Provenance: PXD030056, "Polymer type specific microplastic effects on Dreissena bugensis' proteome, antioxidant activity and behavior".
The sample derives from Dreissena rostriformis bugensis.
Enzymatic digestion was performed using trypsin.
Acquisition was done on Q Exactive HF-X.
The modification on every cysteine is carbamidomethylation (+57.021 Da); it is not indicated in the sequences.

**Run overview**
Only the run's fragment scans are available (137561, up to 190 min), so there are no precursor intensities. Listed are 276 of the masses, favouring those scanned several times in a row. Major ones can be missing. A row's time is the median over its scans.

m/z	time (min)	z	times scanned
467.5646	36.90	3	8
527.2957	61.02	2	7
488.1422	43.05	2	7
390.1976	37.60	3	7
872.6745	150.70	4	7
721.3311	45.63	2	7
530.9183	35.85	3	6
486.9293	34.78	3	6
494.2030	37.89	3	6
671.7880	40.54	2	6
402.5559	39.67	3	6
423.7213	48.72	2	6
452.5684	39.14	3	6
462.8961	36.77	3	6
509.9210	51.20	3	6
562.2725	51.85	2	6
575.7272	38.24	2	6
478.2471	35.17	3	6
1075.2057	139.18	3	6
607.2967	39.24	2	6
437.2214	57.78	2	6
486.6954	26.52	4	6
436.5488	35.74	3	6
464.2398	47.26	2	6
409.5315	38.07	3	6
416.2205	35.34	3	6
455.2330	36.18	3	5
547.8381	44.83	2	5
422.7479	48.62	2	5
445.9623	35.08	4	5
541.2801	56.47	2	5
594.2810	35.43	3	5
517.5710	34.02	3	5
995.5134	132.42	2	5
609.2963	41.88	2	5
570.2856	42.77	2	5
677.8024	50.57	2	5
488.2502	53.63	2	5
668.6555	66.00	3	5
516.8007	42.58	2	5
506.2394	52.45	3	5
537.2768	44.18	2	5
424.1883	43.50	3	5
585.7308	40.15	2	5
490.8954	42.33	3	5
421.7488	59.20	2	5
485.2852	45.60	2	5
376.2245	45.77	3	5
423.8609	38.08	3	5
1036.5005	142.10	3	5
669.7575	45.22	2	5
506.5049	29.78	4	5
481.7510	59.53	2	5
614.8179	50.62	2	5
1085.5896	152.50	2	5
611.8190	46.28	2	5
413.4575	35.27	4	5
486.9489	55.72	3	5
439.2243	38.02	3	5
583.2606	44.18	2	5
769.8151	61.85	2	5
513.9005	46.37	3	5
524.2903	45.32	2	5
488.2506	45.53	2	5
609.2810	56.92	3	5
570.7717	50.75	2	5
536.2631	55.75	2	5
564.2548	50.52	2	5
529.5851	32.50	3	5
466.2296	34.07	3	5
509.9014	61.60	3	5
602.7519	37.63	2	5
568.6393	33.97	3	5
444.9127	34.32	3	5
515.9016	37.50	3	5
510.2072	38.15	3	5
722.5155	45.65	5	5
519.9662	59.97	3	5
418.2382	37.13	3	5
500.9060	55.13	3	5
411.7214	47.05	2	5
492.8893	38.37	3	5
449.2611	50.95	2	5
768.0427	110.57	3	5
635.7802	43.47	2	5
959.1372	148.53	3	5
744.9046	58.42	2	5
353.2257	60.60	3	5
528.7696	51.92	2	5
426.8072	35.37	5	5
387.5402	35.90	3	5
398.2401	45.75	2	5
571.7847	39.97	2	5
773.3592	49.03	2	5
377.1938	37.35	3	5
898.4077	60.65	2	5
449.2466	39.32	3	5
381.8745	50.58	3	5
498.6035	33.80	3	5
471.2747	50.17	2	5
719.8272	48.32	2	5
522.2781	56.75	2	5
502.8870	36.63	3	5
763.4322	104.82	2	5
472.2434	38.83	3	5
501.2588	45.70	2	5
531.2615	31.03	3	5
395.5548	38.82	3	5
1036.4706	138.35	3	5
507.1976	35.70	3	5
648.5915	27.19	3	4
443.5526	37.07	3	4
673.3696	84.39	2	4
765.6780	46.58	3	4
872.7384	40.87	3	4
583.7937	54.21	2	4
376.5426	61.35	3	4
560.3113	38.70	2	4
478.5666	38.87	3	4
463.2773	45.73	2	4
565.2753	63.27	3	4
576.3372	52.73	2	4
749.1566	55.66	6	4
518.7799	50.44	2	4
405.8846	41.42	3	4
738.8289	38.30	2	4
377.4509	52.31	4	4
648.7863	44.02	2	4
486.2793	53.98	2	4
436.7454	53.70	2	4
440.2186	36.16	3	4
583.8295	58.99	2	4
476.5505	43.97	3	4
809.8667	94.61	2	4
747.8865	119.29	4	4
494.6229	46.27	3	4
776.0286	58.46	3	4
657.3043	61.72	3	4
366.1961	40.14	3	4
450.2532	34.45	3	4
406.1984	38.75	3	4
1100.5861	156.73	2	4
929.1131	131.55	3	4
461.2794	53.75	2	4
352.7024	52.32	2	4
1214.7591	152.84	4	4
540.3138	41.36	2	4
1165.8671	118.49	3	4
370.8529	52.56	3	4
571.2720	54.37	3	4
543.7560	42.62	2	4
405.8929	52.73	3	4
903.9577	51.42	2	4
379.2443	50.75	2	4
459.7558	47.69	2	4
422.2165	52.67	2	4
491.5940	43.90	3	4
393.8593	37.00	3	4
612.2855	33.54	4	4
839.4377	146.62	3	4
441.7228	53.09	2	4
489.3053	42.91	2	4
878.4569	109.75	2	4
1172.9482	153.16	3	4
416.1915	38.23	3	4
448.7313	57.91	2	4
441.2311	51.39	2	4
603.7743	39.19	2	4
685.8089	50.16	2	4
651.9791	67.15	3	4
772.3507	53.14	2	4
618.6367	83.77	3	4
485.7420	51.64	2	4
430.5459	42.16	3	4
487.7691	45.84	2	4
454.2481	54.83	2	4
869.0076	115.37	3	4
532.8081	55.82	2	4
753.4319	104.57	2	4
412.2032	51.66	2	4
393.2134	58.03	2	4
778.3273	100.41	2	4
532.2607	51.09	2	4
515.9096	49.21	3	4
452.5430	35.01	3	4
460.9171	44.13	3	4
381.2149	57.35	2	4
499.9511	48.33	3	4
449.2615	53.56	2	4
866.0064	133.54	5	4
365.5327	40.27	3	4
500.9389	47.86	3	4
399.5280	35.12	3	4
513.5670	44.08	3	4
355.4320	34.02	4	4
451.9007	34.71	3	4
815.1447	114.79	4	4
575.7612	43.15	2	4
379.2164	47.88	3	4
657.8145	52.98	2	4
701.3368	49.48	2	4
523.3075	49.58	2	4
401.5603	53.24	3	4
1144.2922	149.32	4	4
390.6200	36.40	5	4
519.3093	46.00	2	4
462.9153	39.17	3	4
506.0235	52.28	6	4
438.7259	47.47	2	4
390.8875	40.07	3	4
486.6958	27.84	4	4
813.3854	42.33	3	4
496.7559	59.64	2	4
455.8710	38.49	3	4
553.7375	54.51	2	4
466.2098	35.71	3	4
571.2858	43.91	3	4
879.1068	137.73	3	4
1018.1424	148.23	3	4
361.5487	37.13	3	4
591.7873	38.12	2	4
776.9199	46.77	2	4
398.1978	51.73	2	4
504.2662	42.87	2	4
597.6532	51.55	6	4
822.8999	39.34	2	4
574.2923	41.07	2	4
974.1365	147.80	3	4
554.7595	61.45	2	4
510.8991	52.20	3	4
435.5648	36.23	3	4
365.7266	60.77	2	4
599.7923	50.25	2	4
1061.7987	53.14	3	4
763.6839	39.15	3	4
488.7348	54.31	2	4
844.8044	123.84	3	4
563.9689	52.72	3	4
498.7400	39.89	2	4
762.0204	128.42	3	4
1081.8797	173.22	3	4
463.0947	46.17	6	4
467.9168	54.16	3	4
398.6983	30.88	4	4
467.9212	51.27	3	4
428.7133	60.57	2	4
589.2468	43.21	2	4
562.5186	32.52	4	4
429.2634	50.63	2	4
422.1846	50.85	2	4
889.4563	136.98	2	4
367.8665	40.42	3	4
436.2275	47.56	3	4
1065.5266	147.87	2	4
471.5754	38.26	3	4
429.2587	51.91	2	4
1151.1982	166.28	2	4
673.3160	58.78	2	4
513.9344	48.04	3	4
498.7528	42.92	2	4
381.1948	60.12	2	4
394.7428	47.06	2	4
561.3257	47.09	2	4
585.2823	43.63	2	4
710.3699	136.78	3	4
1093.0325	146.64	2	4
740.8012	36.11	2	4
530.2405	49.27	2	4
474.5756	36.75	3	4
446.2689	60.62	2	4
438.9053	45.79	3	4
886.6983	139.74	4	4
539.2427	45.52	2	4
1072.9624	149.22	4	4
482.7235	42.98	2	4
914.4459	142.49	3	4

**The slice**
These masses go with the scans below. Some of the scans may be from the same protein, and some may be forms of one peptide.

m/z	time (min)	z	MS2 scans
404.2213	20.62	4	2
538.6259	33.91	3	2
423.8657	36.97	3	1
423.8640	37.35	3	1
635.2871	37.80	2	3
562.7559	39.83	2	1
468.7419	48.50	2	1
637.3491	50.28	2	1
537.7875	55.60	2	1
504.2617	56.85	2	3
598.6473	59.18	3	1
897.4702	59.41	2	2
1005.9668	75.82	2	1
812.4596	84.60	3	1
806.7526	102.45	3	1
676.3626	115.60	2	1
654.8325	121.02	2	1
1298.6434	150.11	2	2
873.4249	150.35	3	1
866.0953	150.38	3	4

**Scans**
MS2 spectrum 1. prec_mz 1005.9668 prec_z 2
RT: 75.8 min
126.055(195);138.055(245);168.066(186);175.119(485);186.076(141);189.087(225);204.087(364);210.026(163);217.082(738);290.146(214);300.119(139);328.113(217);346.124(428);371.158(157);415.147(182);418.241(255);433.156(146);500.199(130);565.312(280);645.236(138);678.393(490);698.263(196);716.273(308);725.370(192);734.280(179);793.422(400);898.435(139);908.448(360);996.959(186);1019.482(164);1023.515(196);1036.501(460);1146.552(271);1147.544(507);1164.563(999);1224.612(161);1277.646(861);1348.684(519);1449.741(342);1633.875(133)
Match: unassigned

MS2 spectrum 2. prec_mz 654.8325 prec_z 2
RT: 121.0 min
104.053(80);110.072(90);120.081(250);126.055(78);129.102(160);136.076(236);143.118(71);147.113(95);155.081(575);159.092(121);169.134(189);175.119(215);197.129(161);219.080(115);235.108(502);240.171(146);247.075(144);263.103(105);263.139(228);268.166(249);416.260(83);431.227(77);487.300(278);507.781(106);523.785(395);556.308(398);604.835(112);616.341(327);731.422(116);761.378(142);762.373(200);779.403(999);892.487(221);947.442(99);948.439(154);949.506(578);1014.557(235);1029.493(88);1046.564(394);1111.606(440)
Match: DFPGIYEALQR
Confidence: 0.99
Matched peaks: {"175.12": "y1+", "416.26": "y3+", "487.30": "y4+", "616.34": "y5+", "779.40": "y6+", "892.49": "y7+", "949.51": "y8+", "1046.56": "y9+", "523.79": "y9++", "263.10": "b2+", "762.37": "y6-NH3+", "235.11": "a2+", "155.08": "int. PG", "268.17": "int. PGI", "431.23": "int. PGIY", "120.08": "imm F", "136.08": "imm Y"}

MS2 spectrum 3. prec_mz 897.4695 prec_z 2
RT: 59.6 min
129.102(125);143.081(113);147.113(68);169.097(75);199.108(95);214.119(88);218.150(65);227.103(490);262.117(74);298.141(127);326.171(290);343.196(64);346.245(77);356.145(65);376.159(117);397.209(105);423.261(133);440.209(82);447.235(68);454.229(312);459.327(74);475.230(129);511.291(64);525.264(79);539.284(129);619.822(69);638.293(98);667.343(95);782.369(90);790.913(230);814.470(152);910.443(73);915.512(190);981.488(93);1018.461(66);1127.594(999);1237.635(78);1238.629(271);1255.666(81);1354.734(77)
Match: AAAPEVQPDTPEELKAK
Confidence: 0.99
Matched peaks: {"147.11": "y1+", "218.15": "y2+", "346.25": "y3+", "459.33": "y4+", "814.47": "y7+", "915.51": "y8+", "1127.59": "y10+", "1255.67": "y11+", "1354.73": "y12+", "790.91": "y14++", "143.08": "b2+", "214.12": "b3+", "539.28": "b6+", "667.34": "b7+", "129.10": "y1-H2O+", "1237.64": "y11-H2O+", "1238.63": "y11-NH3+", "619.82": "y11-NH3++", "511.29": "a6+", "169.10": "int. AP", "199.11": "int. TP", "227.10": "int. PE", "298.14": "int. APE", "326.17": "int. PEV", "356.15": "int. PEE", "397.21": "int. APEV", "454.23": "int. PEVQ"}

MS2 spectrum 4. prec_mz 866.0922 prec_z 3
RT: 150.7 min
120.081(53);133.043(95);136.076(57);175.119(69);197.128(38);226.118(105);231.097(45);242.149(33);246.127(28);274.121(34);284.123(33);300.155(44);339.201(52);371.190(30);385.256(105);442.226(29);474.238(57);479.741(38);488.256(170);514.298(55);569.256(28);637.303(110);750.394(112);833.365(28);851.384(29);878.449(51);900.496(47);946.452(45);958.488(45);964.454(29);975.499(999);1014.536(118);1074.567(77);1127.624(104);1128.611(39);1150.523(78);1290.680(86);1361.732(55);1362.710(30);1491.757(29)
Match: YSVGDEVTIADVCLVPQLYNANR
Confidence: 0.90
Matched peaks: {"175.12": "y1+", "474.24": "y4+", "637.30": "y5+", "750.39": "y6+", "878.45": "y7+", "975.50": "y8+", "488.26": "y8++", "1074.57": "y9+", "851.38": "b8+", "964.45": "b9+", "1150.52": "b11+", "958.49": "y8-NH3+", "479.74": "y8-NH3++", "833.37": "b8-H2O+", "946.45": "b9-H2O+", "197.13": "int. VP", "226.12": "int. PQ", "242.15": "int. QL", "246.13": "int. CL-CO", "274.12": "int. CL", "300.16": "int. IAD", "339.20": "int. PQL", "133.04": "imm C(cam)", "136.08": "imm Y"}

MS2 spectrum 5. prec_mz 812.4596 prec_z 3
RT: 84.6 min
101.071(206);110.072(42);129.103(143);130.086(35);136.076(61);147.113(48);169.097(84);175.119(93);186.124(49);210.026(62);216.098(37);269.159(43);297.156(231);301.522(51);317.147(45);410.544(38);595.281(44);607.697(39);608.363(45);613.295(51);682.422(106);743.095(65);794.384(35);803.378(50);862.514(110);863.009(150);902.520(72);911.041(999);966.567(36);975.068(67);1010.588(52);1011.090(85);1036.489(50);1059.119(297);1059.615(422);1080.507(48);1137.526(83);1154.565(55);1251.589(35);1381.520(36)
Match: TSQPAQPPPAVRPVVPEPTPIVR selected as M+2
Confidence: 0.90
Matched peaks: {"175.12": "y1+", "682.42": "y6+", "862.51": "y16++", "911.04": "y17++", "975.07": "y18++", "1010.59": "y19++", "1059.12": "y20++", "317.15": "b3+", "613.30": "b6+", "902.52": "y17-NH3++", "966.57": "y18-NH3++", "595.28": "b6-H2O+", "169.10": "int. PA", "216.10": "int. SQ", "297.16": "int. QPA", "101.07": "imm Q", "863.01": "y16++ 13C", "1011.09": "y19++ 13C", "1059.62": "y20++ 13C"}

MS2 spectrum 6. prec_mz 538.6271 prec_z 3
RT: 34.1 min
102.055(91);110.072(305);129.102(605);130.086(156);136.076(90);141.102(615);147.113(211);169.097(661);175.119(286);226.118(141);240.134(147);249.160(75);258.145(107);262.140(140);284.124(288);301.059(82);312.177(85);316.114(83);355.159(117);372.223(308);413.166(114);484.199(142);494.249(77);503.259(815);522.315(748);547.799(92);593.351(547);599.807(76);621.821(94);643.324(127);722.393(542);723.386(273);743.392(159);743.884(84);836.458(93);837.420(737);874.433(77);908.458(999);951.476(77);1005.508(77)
Match: KYDLPEKRPDPQK
Confidence: 0.90
Matched peaks: {"147.11": "y1+", "372.22": "y3+", "547.80": "y9++", "743.39": "y12++", "621.82": "b10++", "129.10": "y1-H2O+", "130.09": "y1-NH3+", "258.15": "y2-NH3+", "722.39": "y6-H2O+", "723.39": "y6-NH3+", "102.06": "imm E", "136.08": "imm Y"}
Probably mixed in: APADEAPIHR, charge 2, m/z 538.78; its peaks: b2+ 169.10, y1+ 175.12, b3+ 240.13, y2+ 312.18, b4+ 355.16, b5+ 484.20, y4+ 522.32, y5+ 593.35, y7+ 837.42, y8+ 908.46, y9+ 1005.51

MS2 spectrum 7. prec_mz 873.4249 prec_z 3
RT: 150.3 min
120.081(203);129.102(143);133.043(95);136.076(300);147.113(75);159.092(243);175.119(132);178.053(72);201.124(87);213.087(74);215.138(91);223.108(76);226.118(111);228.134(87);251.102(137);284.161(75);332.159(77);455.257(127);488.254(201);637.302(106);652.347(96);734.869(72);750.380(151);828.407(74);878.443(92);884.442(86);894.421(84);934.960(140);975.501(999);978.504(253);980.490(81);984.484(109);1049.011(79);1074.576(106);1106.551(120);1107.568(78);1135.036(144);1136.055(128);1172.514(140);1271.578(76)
Relative to scan 4, this peptide measures about 22.00 Da heavier. Shared peaks include that scan's y1+, y5+, y6+, y7+, y8+, y8++ and y9+. Moved by the same mass: that scan's b11+ to 1172.51.
Match: YSVGDEVTIADVCLVPQLYNANR + a sodium ion in place of a proton (+21.982 Da) (site open)
Confidence: 0.90
Matched peaks: {"175.12": "y1+", "637.30": "y5+", "750.38": "y6+", "878.44": "y7+", "975.50": "y8+", "488.25": "y8++", "1074.58": "y9+", "884.44": "y15++", "934.96": "y16++", "984.48": "y17++", "1049.01": "y18++", "1106.55": "y19++", "1135.04": "y20++", "251.10": "b2+", "1172.51": "b11+", "1271.58": "b12+", "332.16": "b3-H2O+", "223.11": "a2+", "201.12": "int. VT", "215.14": "int. TI", "226.12": "int. PQ", "133.04": "imm C(cam)", "136.08": "imm Y"}

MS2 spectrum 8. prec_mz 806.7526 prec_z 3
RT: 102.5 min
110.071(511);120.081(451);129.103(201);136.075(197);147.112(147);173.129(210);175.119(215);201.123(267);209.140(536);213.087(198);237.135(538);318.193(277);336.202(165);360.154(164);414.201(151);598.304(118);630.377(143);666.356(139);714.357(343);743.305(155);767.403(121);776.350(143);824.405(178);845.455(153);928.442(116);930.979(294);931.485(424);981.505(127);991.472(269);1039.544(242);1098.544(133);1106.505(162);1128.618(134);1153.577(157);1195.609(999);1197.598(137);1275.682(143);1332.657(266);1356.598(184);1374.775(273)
Match: unidentified

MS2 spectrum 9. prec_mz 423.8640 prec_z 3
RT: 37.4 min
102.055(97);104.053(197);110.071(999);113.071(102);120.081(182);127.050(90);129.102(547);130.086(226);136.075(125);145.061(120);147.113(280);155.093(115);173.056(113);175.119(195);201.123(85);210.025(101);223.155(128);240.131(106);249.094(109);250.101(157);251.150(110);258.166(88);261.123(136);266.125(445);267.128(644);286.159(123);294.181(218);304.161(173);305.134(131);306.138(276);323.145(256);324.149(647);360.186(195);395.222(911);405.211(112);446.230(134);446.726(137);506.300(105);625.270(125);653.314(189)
Match: DGGMQKTEEFK
Confidence: 0.90
Matched peaks: {"147.11": "y1+", "294.18": "y2+", "653.31": "y5+", "173.06": "b2+", "129.10": "y1-H2O+", "130.09": "y1-NH3+", "405.21": "y3-H2O+", "446.23": "y7-H2O++", "446.73": "y7-NH3++", "145.06": "a2+", "102.06": "imm E", "104.05": "imm M", "120.08": "imm F"}

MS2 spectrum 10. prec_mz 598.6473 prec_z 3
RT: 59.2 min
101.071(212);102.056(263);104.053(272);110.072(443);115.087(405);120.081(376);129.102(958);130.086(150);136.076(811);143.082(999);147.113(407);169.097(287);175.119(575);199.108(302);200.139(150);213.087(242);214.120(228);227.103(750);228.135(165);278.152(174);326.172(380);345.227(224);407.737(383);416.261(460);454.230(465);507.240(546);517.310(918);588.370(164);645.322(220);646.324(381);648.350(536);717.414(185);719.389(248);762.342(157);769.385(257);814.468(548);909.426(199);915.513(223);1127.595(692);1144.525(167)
Same neutral mass as scan 3, in a different charge state and at about the same time. Recurring here: that scan's b2+, b3+, y1+, y7+, y8+ and y10+.
Match: AAAPEVQPDTPEELKAK
Confidence: 0.99
Matched peaks: {"147.11": "y1+", "588.37": "y5+", "717.41": "y6+", "814.47": "y7+", "407.74": "y7++", "915.51": "y8+", "1127.60": "y10+", "143.08": "b2+", "214.12": "b3+", "129.10": "y1-H2O+", "130.09": "y1-NH3+", "200.14": "y2-H2O+", "115.09": "a2+", "326.17": "int. PEV", "454.23": "int. PEVQ", "101.07": "imm Q", "102.06": "imm E"}
Probably mixed in: YGNGPKPTEEAMTAAVR, charge 3, m/z 597.96; its peaks: y1+ 175.12, y3+ 345.23, y4+ 416.26, y5+ 517.31, y6+ 648.35, y7+ 719.39, b11+ 1144.53

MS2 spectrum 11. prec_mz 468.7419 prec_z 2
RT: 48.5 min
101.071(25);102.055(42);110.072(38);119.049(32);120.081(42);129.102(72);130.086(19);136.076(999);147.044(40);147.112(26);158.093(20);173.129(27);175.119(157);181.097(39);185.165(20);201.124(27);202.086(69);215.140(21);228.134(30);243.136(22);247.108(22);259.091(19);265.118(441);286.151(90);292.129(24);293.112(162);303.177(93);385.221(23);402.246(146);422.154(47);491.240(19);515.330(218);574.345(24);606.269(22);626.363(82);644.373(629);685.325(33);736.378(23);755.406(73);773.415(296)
Match: YEELVQR
Confidence: 0.99
Matched peaks: {"175.12": "y1+", "303.18": "y2+", "402.25": "y3+", "515.33": "y4+", "644.37": "y5+", "773.42": "y6+", "293.11": "b2+", "422.15": "b3+", "158.09": "y1-NH3+", "286.15": "y2-NH3+", "385.22": "y3-NH3+", "626.36": "y5-H2O+", "755.41": "y6-H2O+", "265.12": "a2+", "215.14": "int. EL-CO", "228.13": "int. VQ", "243.14": "int. EL", "259.09": "int. EE", "101.07": "imm Q", "102.06": "imm E", "136.08": "imm Y"}

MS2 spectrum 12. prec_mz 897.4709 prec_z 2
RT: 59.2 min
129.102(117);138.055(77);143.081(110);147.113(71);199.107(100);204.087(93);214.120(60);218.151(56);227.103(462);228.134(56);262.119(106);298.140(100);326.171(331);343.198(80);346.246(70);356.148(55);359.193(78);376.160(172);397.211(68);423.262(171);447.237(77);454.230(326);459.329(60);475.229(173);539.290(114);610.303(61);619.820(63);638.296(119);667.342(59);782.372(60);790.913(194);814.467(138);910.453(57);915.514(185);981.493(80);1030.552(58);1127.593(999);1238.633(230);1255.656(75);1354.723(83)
Same precursor as scan 3 and at about the same time. Recurring here: that scan's y3+, y4+, y7+, y8+, y10+, y11+, y12+ and y14++.
Match: AAAPEVQPDTPEELKAK
Confidence: 0.99
Matched peaks: {"147.11": "y1+", "218.15": "y2+", "346.25": "y3+", "459.33": "y4+", "814.47": "y7+", "915.51": "y8+", "1030.55": "y9+", "1127.59": "y10+", "1255.66": "y11+", "1354.72": "y12+", "790.91": "y14++", "143.08": "b2+", "214.12": "b3+", "539.29": "b6+", "667.34": "b7+", "129.10": "y1-H2O+", "1238.63": "y11-NH3+", "619.82": "y11-NH3++", "199.11": "int. TP", "227.10": "int. PE", "228.13": "int. VQ", "298.14": "int. APE", "326.17": "int. PEV", "356.15": "int. PEE", "397.21": "int. APEV", "454.23": "int. PEVQ"}

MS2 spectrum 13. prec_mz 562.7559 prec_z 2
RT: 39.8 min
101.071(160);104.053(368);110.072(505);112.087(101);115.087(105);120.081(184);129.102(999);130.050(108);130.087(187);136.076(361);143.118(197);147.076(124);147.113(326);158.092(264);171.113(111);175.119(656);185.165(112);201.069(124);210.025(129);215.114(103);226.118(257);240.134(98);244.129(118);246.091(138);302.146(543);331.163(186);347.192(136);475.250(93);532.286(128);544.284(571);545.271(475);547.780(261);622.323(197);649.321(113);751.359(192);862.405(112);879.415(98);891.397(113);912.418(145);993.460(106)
Match: MNQEFQAEK
Confidence: 0.99
Matched peaks: {"147.11": "y1+", "347.19": "y3+", "475.25": "y4+", "622.32": "y5+", "751.36": "y6+", "879.42": "y7+", "993.46": "y8+", "246.09": "b2+", "129.10": "y1-H2O+", "130.09": "y1-NH3+", "862.41": "y7-NH3+", "101.07": "imm Q", "104.05": "imm M", "120.08": "imm F"}

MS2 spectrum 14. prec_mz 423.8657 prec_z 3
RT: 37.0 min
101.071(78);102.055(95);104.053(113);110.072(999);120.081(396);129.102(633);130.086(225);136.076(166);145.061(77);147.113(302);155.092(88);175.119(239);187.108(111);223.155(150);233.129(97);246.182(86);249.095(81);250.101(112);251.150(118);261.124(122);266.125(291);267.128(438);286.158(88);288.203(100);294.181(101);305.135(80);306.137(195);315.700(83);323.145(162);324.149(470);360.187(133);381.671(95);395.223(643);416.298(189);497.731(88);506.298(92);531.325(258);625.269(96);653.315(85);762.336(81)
The same precursor as scan 9 and at about the same time. Recurring here: scan 9's y1+, y2+ and y5+.
Match: DGGMQKTEEFK
Confidence: 0.90
Matched peaks: {"147.11": "y1+", "294.18": "y2+", "653.32": "y5+", "129.10": "y1-H2O+", "130.09": "y1-NH3+", "145.06": "a2+", "101.07": "imm Q", "102.06": "imm E", "104.05": "imm M", "120.08": "imm F"}

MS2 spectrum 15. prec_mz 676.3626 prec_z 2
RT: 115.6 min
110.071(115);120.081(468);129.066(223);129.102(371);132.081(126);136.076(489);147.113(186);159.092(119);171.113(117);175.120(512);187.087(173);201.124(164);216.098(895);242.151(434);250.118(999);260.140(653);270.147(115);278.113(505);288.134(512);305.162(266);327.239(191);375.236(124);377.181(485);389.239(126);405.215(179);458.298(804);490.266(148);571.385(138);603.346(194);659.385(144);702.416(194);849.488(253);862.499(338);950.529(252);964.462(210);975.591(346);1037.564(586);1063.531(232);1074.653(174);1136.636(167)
Match: TNVSTFVIDLSR
Confidence: 0.99
Matched peaks: {"175.12": "y1+", "375.24": "y3+", "490.27": "y4+", "603.35": "y5+", "702.42": "y6+", "849.49": "y7+", "950.53": "y8+", "1037.56": "y9+", "1136.64": "y10+", "216.10": "b2+", "120.08": "imm F"}
Probably mixed in: NYVLYQLPTLK, charge 2, m/z 676.38; its peaks: y1+ 147.11, b2+ 278.11, b3+ 377.18, y4+ 458.30, y5+ 571.39, y8+ 975.59, y9+ 1074.65

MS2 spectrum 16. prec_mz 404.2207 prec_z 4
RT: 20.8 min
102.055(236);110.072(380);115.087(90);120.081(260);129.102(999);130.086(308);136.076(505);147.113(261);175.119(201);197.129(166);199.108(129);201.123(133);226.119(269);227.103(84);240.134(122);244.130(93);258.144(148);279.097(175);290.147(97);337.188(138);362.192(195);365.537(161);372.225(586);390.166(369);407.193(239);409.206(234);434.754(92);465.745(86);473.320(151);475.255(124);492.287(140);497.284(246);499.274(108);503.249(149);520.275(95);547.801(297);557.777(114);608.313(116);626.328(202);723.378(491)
Same neutral mass as scan 6, at another charge, but 13 min earlier. The peaks in common include that scan's y1+, y3+ and y9++.
Match: KYDLPEKRPDPQK
Confidence: 0.95
Matched peaks: {"147.11": "y1+", "372.23": "y3+", "244.13": "y4++", "434.75": "y7++", "499.27": "y8++", "547.80": "y9++", "365.54": "y9+++", "407.19": "b3+", "520.28": "b4+", "129.10": "y1-H2O+", "130.09": "y1-NH3+", "258.14": "y2-NH3+", "723.38": "y6-NH3+", "362.19": "y6-NH3++", "390.17": "b3-NH3+", "503.25": "b4-NH3+", "199.11": "int. PE-CO", "226.12": "int. PQ", "227.10": "int. PE", "279.10": "int. YD", "497.28": "int. KRPD", "102.06": "imm E", "136.08": "imm Y"}

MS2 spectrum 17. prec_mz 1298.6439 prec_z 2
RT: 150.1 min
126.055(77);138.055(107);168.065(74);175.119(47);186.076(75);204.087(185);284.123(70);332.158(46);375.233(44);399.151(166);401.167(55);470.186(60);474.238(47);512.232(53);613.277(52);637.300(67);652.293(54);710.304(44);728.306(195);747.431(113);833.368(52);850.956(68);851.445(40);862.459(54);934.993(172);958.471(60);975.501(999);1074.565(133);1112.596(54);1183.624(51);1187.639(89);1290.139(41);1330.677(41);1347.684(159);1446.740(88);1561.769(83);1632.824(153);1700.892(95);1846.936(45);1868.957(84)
The same neutral mass as scan 4, at another charge. The peaks in common include that scan's y1+, y4+, y5+, y8+ and y9+.
Match: YSVGDEVTIADVCLVPQLYNANR
Confidence: 0.99
Matched peaks: {"175.12": "y1+", "474.24": "y4+", "637.30": "y5+", "975.50": "y8+", "1074.57": "y9+", "1187.64": "y10+", "1347.68": "y11+", "1446.74": "y12+", "1561.77": "y13+", "1632.82": "y14+", "1846.94": "y16+", "958.47": "y8-NH3+", "332.16": "b3-H2O+", "833.37": "b8-H2O+", "1290.14": "parent-NH3++", "401.17": "int. VGDE"}

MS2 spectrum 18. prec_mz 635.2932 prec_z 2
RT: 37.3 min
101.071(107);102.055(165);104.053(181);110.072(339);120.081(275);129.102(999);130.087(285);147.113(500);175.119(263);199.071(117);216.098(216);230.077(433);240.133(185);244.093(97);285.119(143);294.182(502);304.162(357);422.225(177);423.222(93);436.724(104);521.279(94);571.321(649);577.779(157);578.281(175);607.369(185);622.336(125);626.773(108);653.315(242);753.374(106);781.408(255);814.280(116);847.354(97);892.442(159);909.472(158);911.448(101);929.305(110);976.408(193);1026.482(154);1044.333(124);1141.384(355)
The same neutral mass as scan 9, at another charge and at about the same time. The peaks in common include scan 9's y1+, y2+ and y5+.
Match: DGGMQKTEEFK
Confidence: 0.99
Matched peaks: {"147.11": "y1+", "294.18": "y2+", "423.22": "y3+", "653.32": "y5+", "781.41": "y6+", "909.47": "y7+", "577.78": "y10++", "230.08": "b3+", "847.35": "b8+", "976.41": "b9+", "129.10": "y1-H2O+", "130.09": "y1-NH3+", "892.44": "y7-NH3+", "626.77": "parent-NH3++", "101.07": "imm Q", "102.06": "imm E", "104.05": "imm M", "120.08": "imm F", "578.28": "y10++ 13C"}

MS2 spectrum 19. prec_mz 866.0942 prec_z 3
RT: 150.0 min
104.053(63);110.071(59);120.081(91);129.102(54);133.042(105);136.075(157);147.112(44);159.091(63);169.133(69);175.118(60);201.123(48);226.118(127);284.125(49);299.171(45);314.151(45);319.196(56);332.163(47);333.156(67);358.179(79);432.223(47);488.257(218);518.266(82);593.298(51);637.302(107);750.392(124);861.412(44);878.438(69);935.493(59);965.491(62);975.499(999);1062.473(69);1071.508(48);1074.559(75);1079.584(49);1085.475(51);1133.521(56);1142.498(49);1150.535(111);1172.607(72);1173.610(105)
Same precursor as scan 4. Shared peaks include that scan's b11+, y1+, y5+, y6+, y7+, y8+, y8++ and y9+.
Match: YSVGDEVTIADVCLVPQLYNANR
Confidence: 0.90
Matched peaks: {"175.12": "y1+", "637.30": "y5+", "750.39": "y6+", "878.44": "y7+", "975.50": "y8+", "488.26": "y8++", "1074.56": "y9+", "1173.61": "y21++", "1150.54": "b11+", "861.41": "y7-NH3+", "332.16": "b3-H2O+", "201.12": "int. VT", "226.12": "int. PQ", "133.04": "imm C(cam)", "136.08": "imm Y"}

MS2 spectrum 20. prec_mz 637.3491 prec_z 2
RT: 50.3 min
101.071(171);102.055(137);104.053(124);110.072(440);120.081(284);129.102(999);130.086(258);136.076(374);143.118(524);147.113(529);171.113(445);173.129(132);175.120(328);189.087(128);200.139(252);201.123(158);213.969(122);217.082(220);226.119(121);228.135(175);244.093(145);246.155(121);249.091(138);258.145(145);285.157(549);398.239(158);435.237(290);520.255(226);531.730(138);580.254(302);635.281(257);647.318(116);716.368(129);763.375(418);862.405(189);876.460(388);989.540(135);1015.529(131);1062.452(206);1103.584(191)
Match: AVNLIKDGGMQK
Confidence: 0.99
Matched peaks: {"147.11": "y1+", "520.26": "y5+", "635.28": "y6+", "763.38": "y7+", "876.46": "y8+", "989.54": "y9+", "1103.58": "y10+", "171.11": "b2+", "285.16": "b3+", "398.24": "b4+", "129.10": "y1-H2O+", "130.09": "y1-NH3+", "258.15": "y2-NH3+", "143.12": "a2+", "200.14": "int. NL-CO", "228.14": "int. NL", "101.07": "imm Q", "104.05": "imm M"}

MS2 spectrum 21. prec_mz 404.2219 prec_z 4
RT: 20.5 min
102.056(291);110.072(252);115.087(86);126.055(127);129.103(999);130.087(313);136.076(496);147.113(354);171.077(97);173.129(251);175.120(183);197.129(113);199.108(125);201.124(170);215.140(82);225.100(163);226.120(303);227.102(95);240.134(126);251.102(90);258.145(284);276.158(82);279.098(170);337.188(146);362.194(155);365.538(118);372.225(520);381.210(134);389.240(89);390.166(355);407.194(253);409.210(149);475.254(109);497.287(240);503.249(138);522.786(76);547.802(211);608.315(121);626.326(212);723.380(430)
The same neutral mass as scan 6, at another charge, but 14 min earlier. Shared peaks include scan 6's y1+, y3+ and y9++.
Match: KYDLPEKRPDPQK
Confidence: 0.90
Matched peaks: {"147.11": "y1+", "372.23": "y3+", "547.80": "y9++", "365.54": "y9+++", "407.19": "b3+", "129.10": "y1-H2O+", "130.09": "y1-NH3+", "258.15": "y2-NH3+", "723.38": "y6-NH3+", "362.19": "y6-NH3++", "390.17": "b3-NH3+", "503.25": "b4-NH3+", "199.11": "int. PE-CO", "226.12": "int. PQ", "227.10": "int. PE", "251.10": "int. YD-CO", "279.10": "int. YD", "497.29": "int. KRPD", "102.06": "imm E", "136.08": "imm Y"}

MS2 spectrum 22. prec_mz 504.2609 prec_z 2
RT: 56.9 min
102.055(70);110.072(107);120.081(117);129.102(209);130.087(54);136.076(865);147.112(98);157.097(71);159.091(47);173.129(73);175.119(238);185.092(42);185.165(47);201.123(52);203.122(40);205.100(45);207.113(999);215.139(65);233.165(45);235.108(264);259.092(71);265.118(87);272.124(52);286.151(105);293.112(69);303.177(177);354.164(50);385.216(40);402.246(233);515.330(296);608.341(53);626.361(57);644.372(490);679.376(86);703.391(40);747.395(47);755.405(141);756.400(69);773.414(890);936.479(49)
Compared with scan 11, the neutral mass is about 71.04 Da heavier. Recurring here: scan 11's y1+, y2+, y3+, y4+, y5+ and y6+.
Match: AYEELVQR
Confidence: 0.99
Matched peaks: {"175.12": "y1+", "303.18": "y2+", "402.25": "y3+", "515.33": "y4+", "644.37": "y5+", "773.41": "y6+", "936.48": "y7+", "235.11": "b2+", "286.15": "y2-NH3+", "385.22": "y3-NH3+", "626.36": "y5-H2O+", "755.41": "y6-H2O+", "207.11": "a2+", "259.09": "int. EE", "265.12": "int. YE-CO", "293.11": "int. YE", "102.06": "imm E", "136.08": "imm Y"}

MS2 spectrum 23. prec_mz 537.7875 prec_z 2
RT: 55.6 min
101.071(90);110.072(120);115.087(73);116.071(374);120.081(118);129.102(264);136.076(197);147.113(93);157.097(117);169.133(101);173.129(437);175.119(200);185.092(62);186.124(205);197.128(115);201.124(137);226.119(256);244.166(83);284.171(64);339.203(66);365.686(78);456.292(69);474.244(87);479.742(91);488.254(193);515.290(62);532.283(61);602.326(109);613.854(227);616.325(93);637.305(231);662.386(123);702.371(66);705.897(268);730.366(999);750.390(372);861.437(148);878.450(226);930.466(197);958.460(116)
Compared with scan 4, this peptide measures about 1521.69 Da lighter. Shared peaks include scan 4's y1+, y4+, y5+, y6+, y7+ and y8++.
Match: VPQLYNANR
Confidence: 0.99
Matched peaks: {"175.12": "y1+", "474.24": "y4+", "637.31": "y5+", "750.39": "y6+", "878.45": "y7+", "488.25": "y8++", "197.13": "b2+", "479.74": "y8-NH3++", "169.13": "a2+", "339.20": "int. PQL", "101.07": "imm Q", "136.08": "imm Y"}

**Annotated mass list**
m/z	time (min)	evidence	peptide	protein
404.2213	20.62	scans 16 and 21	KYDLPEKRPDPQK	EF-hand domain-containing protein (A0A9D4CHF6)
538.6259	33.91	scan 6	KYDLPEKRPDPQK	EF-hand domain-containing protein (A0A9D4CHF6)
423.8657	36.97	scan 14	DGGMQKTEEFK	maleylacetoacetate isomerase (A0A9D4L8X0)
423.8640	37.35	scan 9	DGGMQKTEEFK	maleylacetoacetate isomerase (A0A9D4L8X0)
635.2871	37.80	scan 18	DGGMQKTEEFK	maleylacetoacetate isomerase (A0A9D4L8X0)
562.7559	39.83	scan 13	MNQEFQAEK	Uncharacterized protein (A0A9D4DPI7)
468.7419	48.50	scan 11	YEELVQR	maleylacetoacetate isomerase (A0A9D4L8X0)
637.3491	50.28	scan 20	AVNLIKDGGMQK	maleylacetoacetate isomerase (A0A9D4L8X0)
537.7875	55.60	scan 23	VPQLYNANR	maleylacetoacetate isomerase (A0A9D4L8X0)
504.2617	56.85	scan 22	AYEELVQR	maleylacetoacetate isomerase (A0A9D4L8X0)
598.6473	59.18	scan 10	AAAPEVQPDTPEELKAK	maleylacetoacetate isomerase (A0A9D4L8X0)
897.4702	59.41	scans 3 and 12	AAAPEVQPDTPEELKAK	maleylacetoacetate isomerase (A0A9D4L8X0)
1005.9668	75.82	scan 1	unlabelled	-
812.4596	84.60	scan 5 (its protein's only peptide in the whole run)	TSQPAQPPPAVRPVVPEPTPIVR selected as M+2	KATNB1 (rests on one peptide)
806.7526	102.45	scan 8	unlabelled	-
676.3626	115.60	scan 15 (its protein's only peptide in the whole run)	TNVSTFVIDLSR	KATNB1 (rests on one peptide)
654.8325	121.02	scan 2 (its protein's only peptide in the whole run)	DFPGIYEALQR	CSN8/PSMD8/EIF3K domain-containing protein (A0A9D4DRG1) (rests on one peptide)
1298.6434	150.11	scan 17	YSVGDEVTIADVCLVPQLYNANR	maleylacetoacetate isomerase (A0A9D4L8X0)
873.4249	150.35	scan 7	YSVGDEVTIADVCLVPQLYNANR with a sodium ion in place of a proton (+21.982 Da); the site is not settled	maleylacetoacetate isomerase (A0A9D4L8X0)
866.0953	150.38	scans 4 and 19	YSVGDEVTIADVCLVPQLYNANR	maleylacetoacetate isomerase (A0A9D4L8X0)

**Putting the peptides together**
- Scans 3, 4, 7, 9, 10, 11, 12, 14, 17, 18, 19, 20, 22 and 23: 7 peptides of maleylacetoacetate isomerase (DPMN_095973, A0A9D4L8X0, Dreissena polymorpha). These scans cover residues 34-50, 142-149, 154-176 and 202-218 of its 218 residues.
- Scans 5 and 15: 2 peptides of Katanin p80 WD40 repeat-containing subunit B1 (KATNB1, A0A9D4E742, Dreissena polymorpha). These scans cover residues 303-314 and 448-470 of its 690 residues.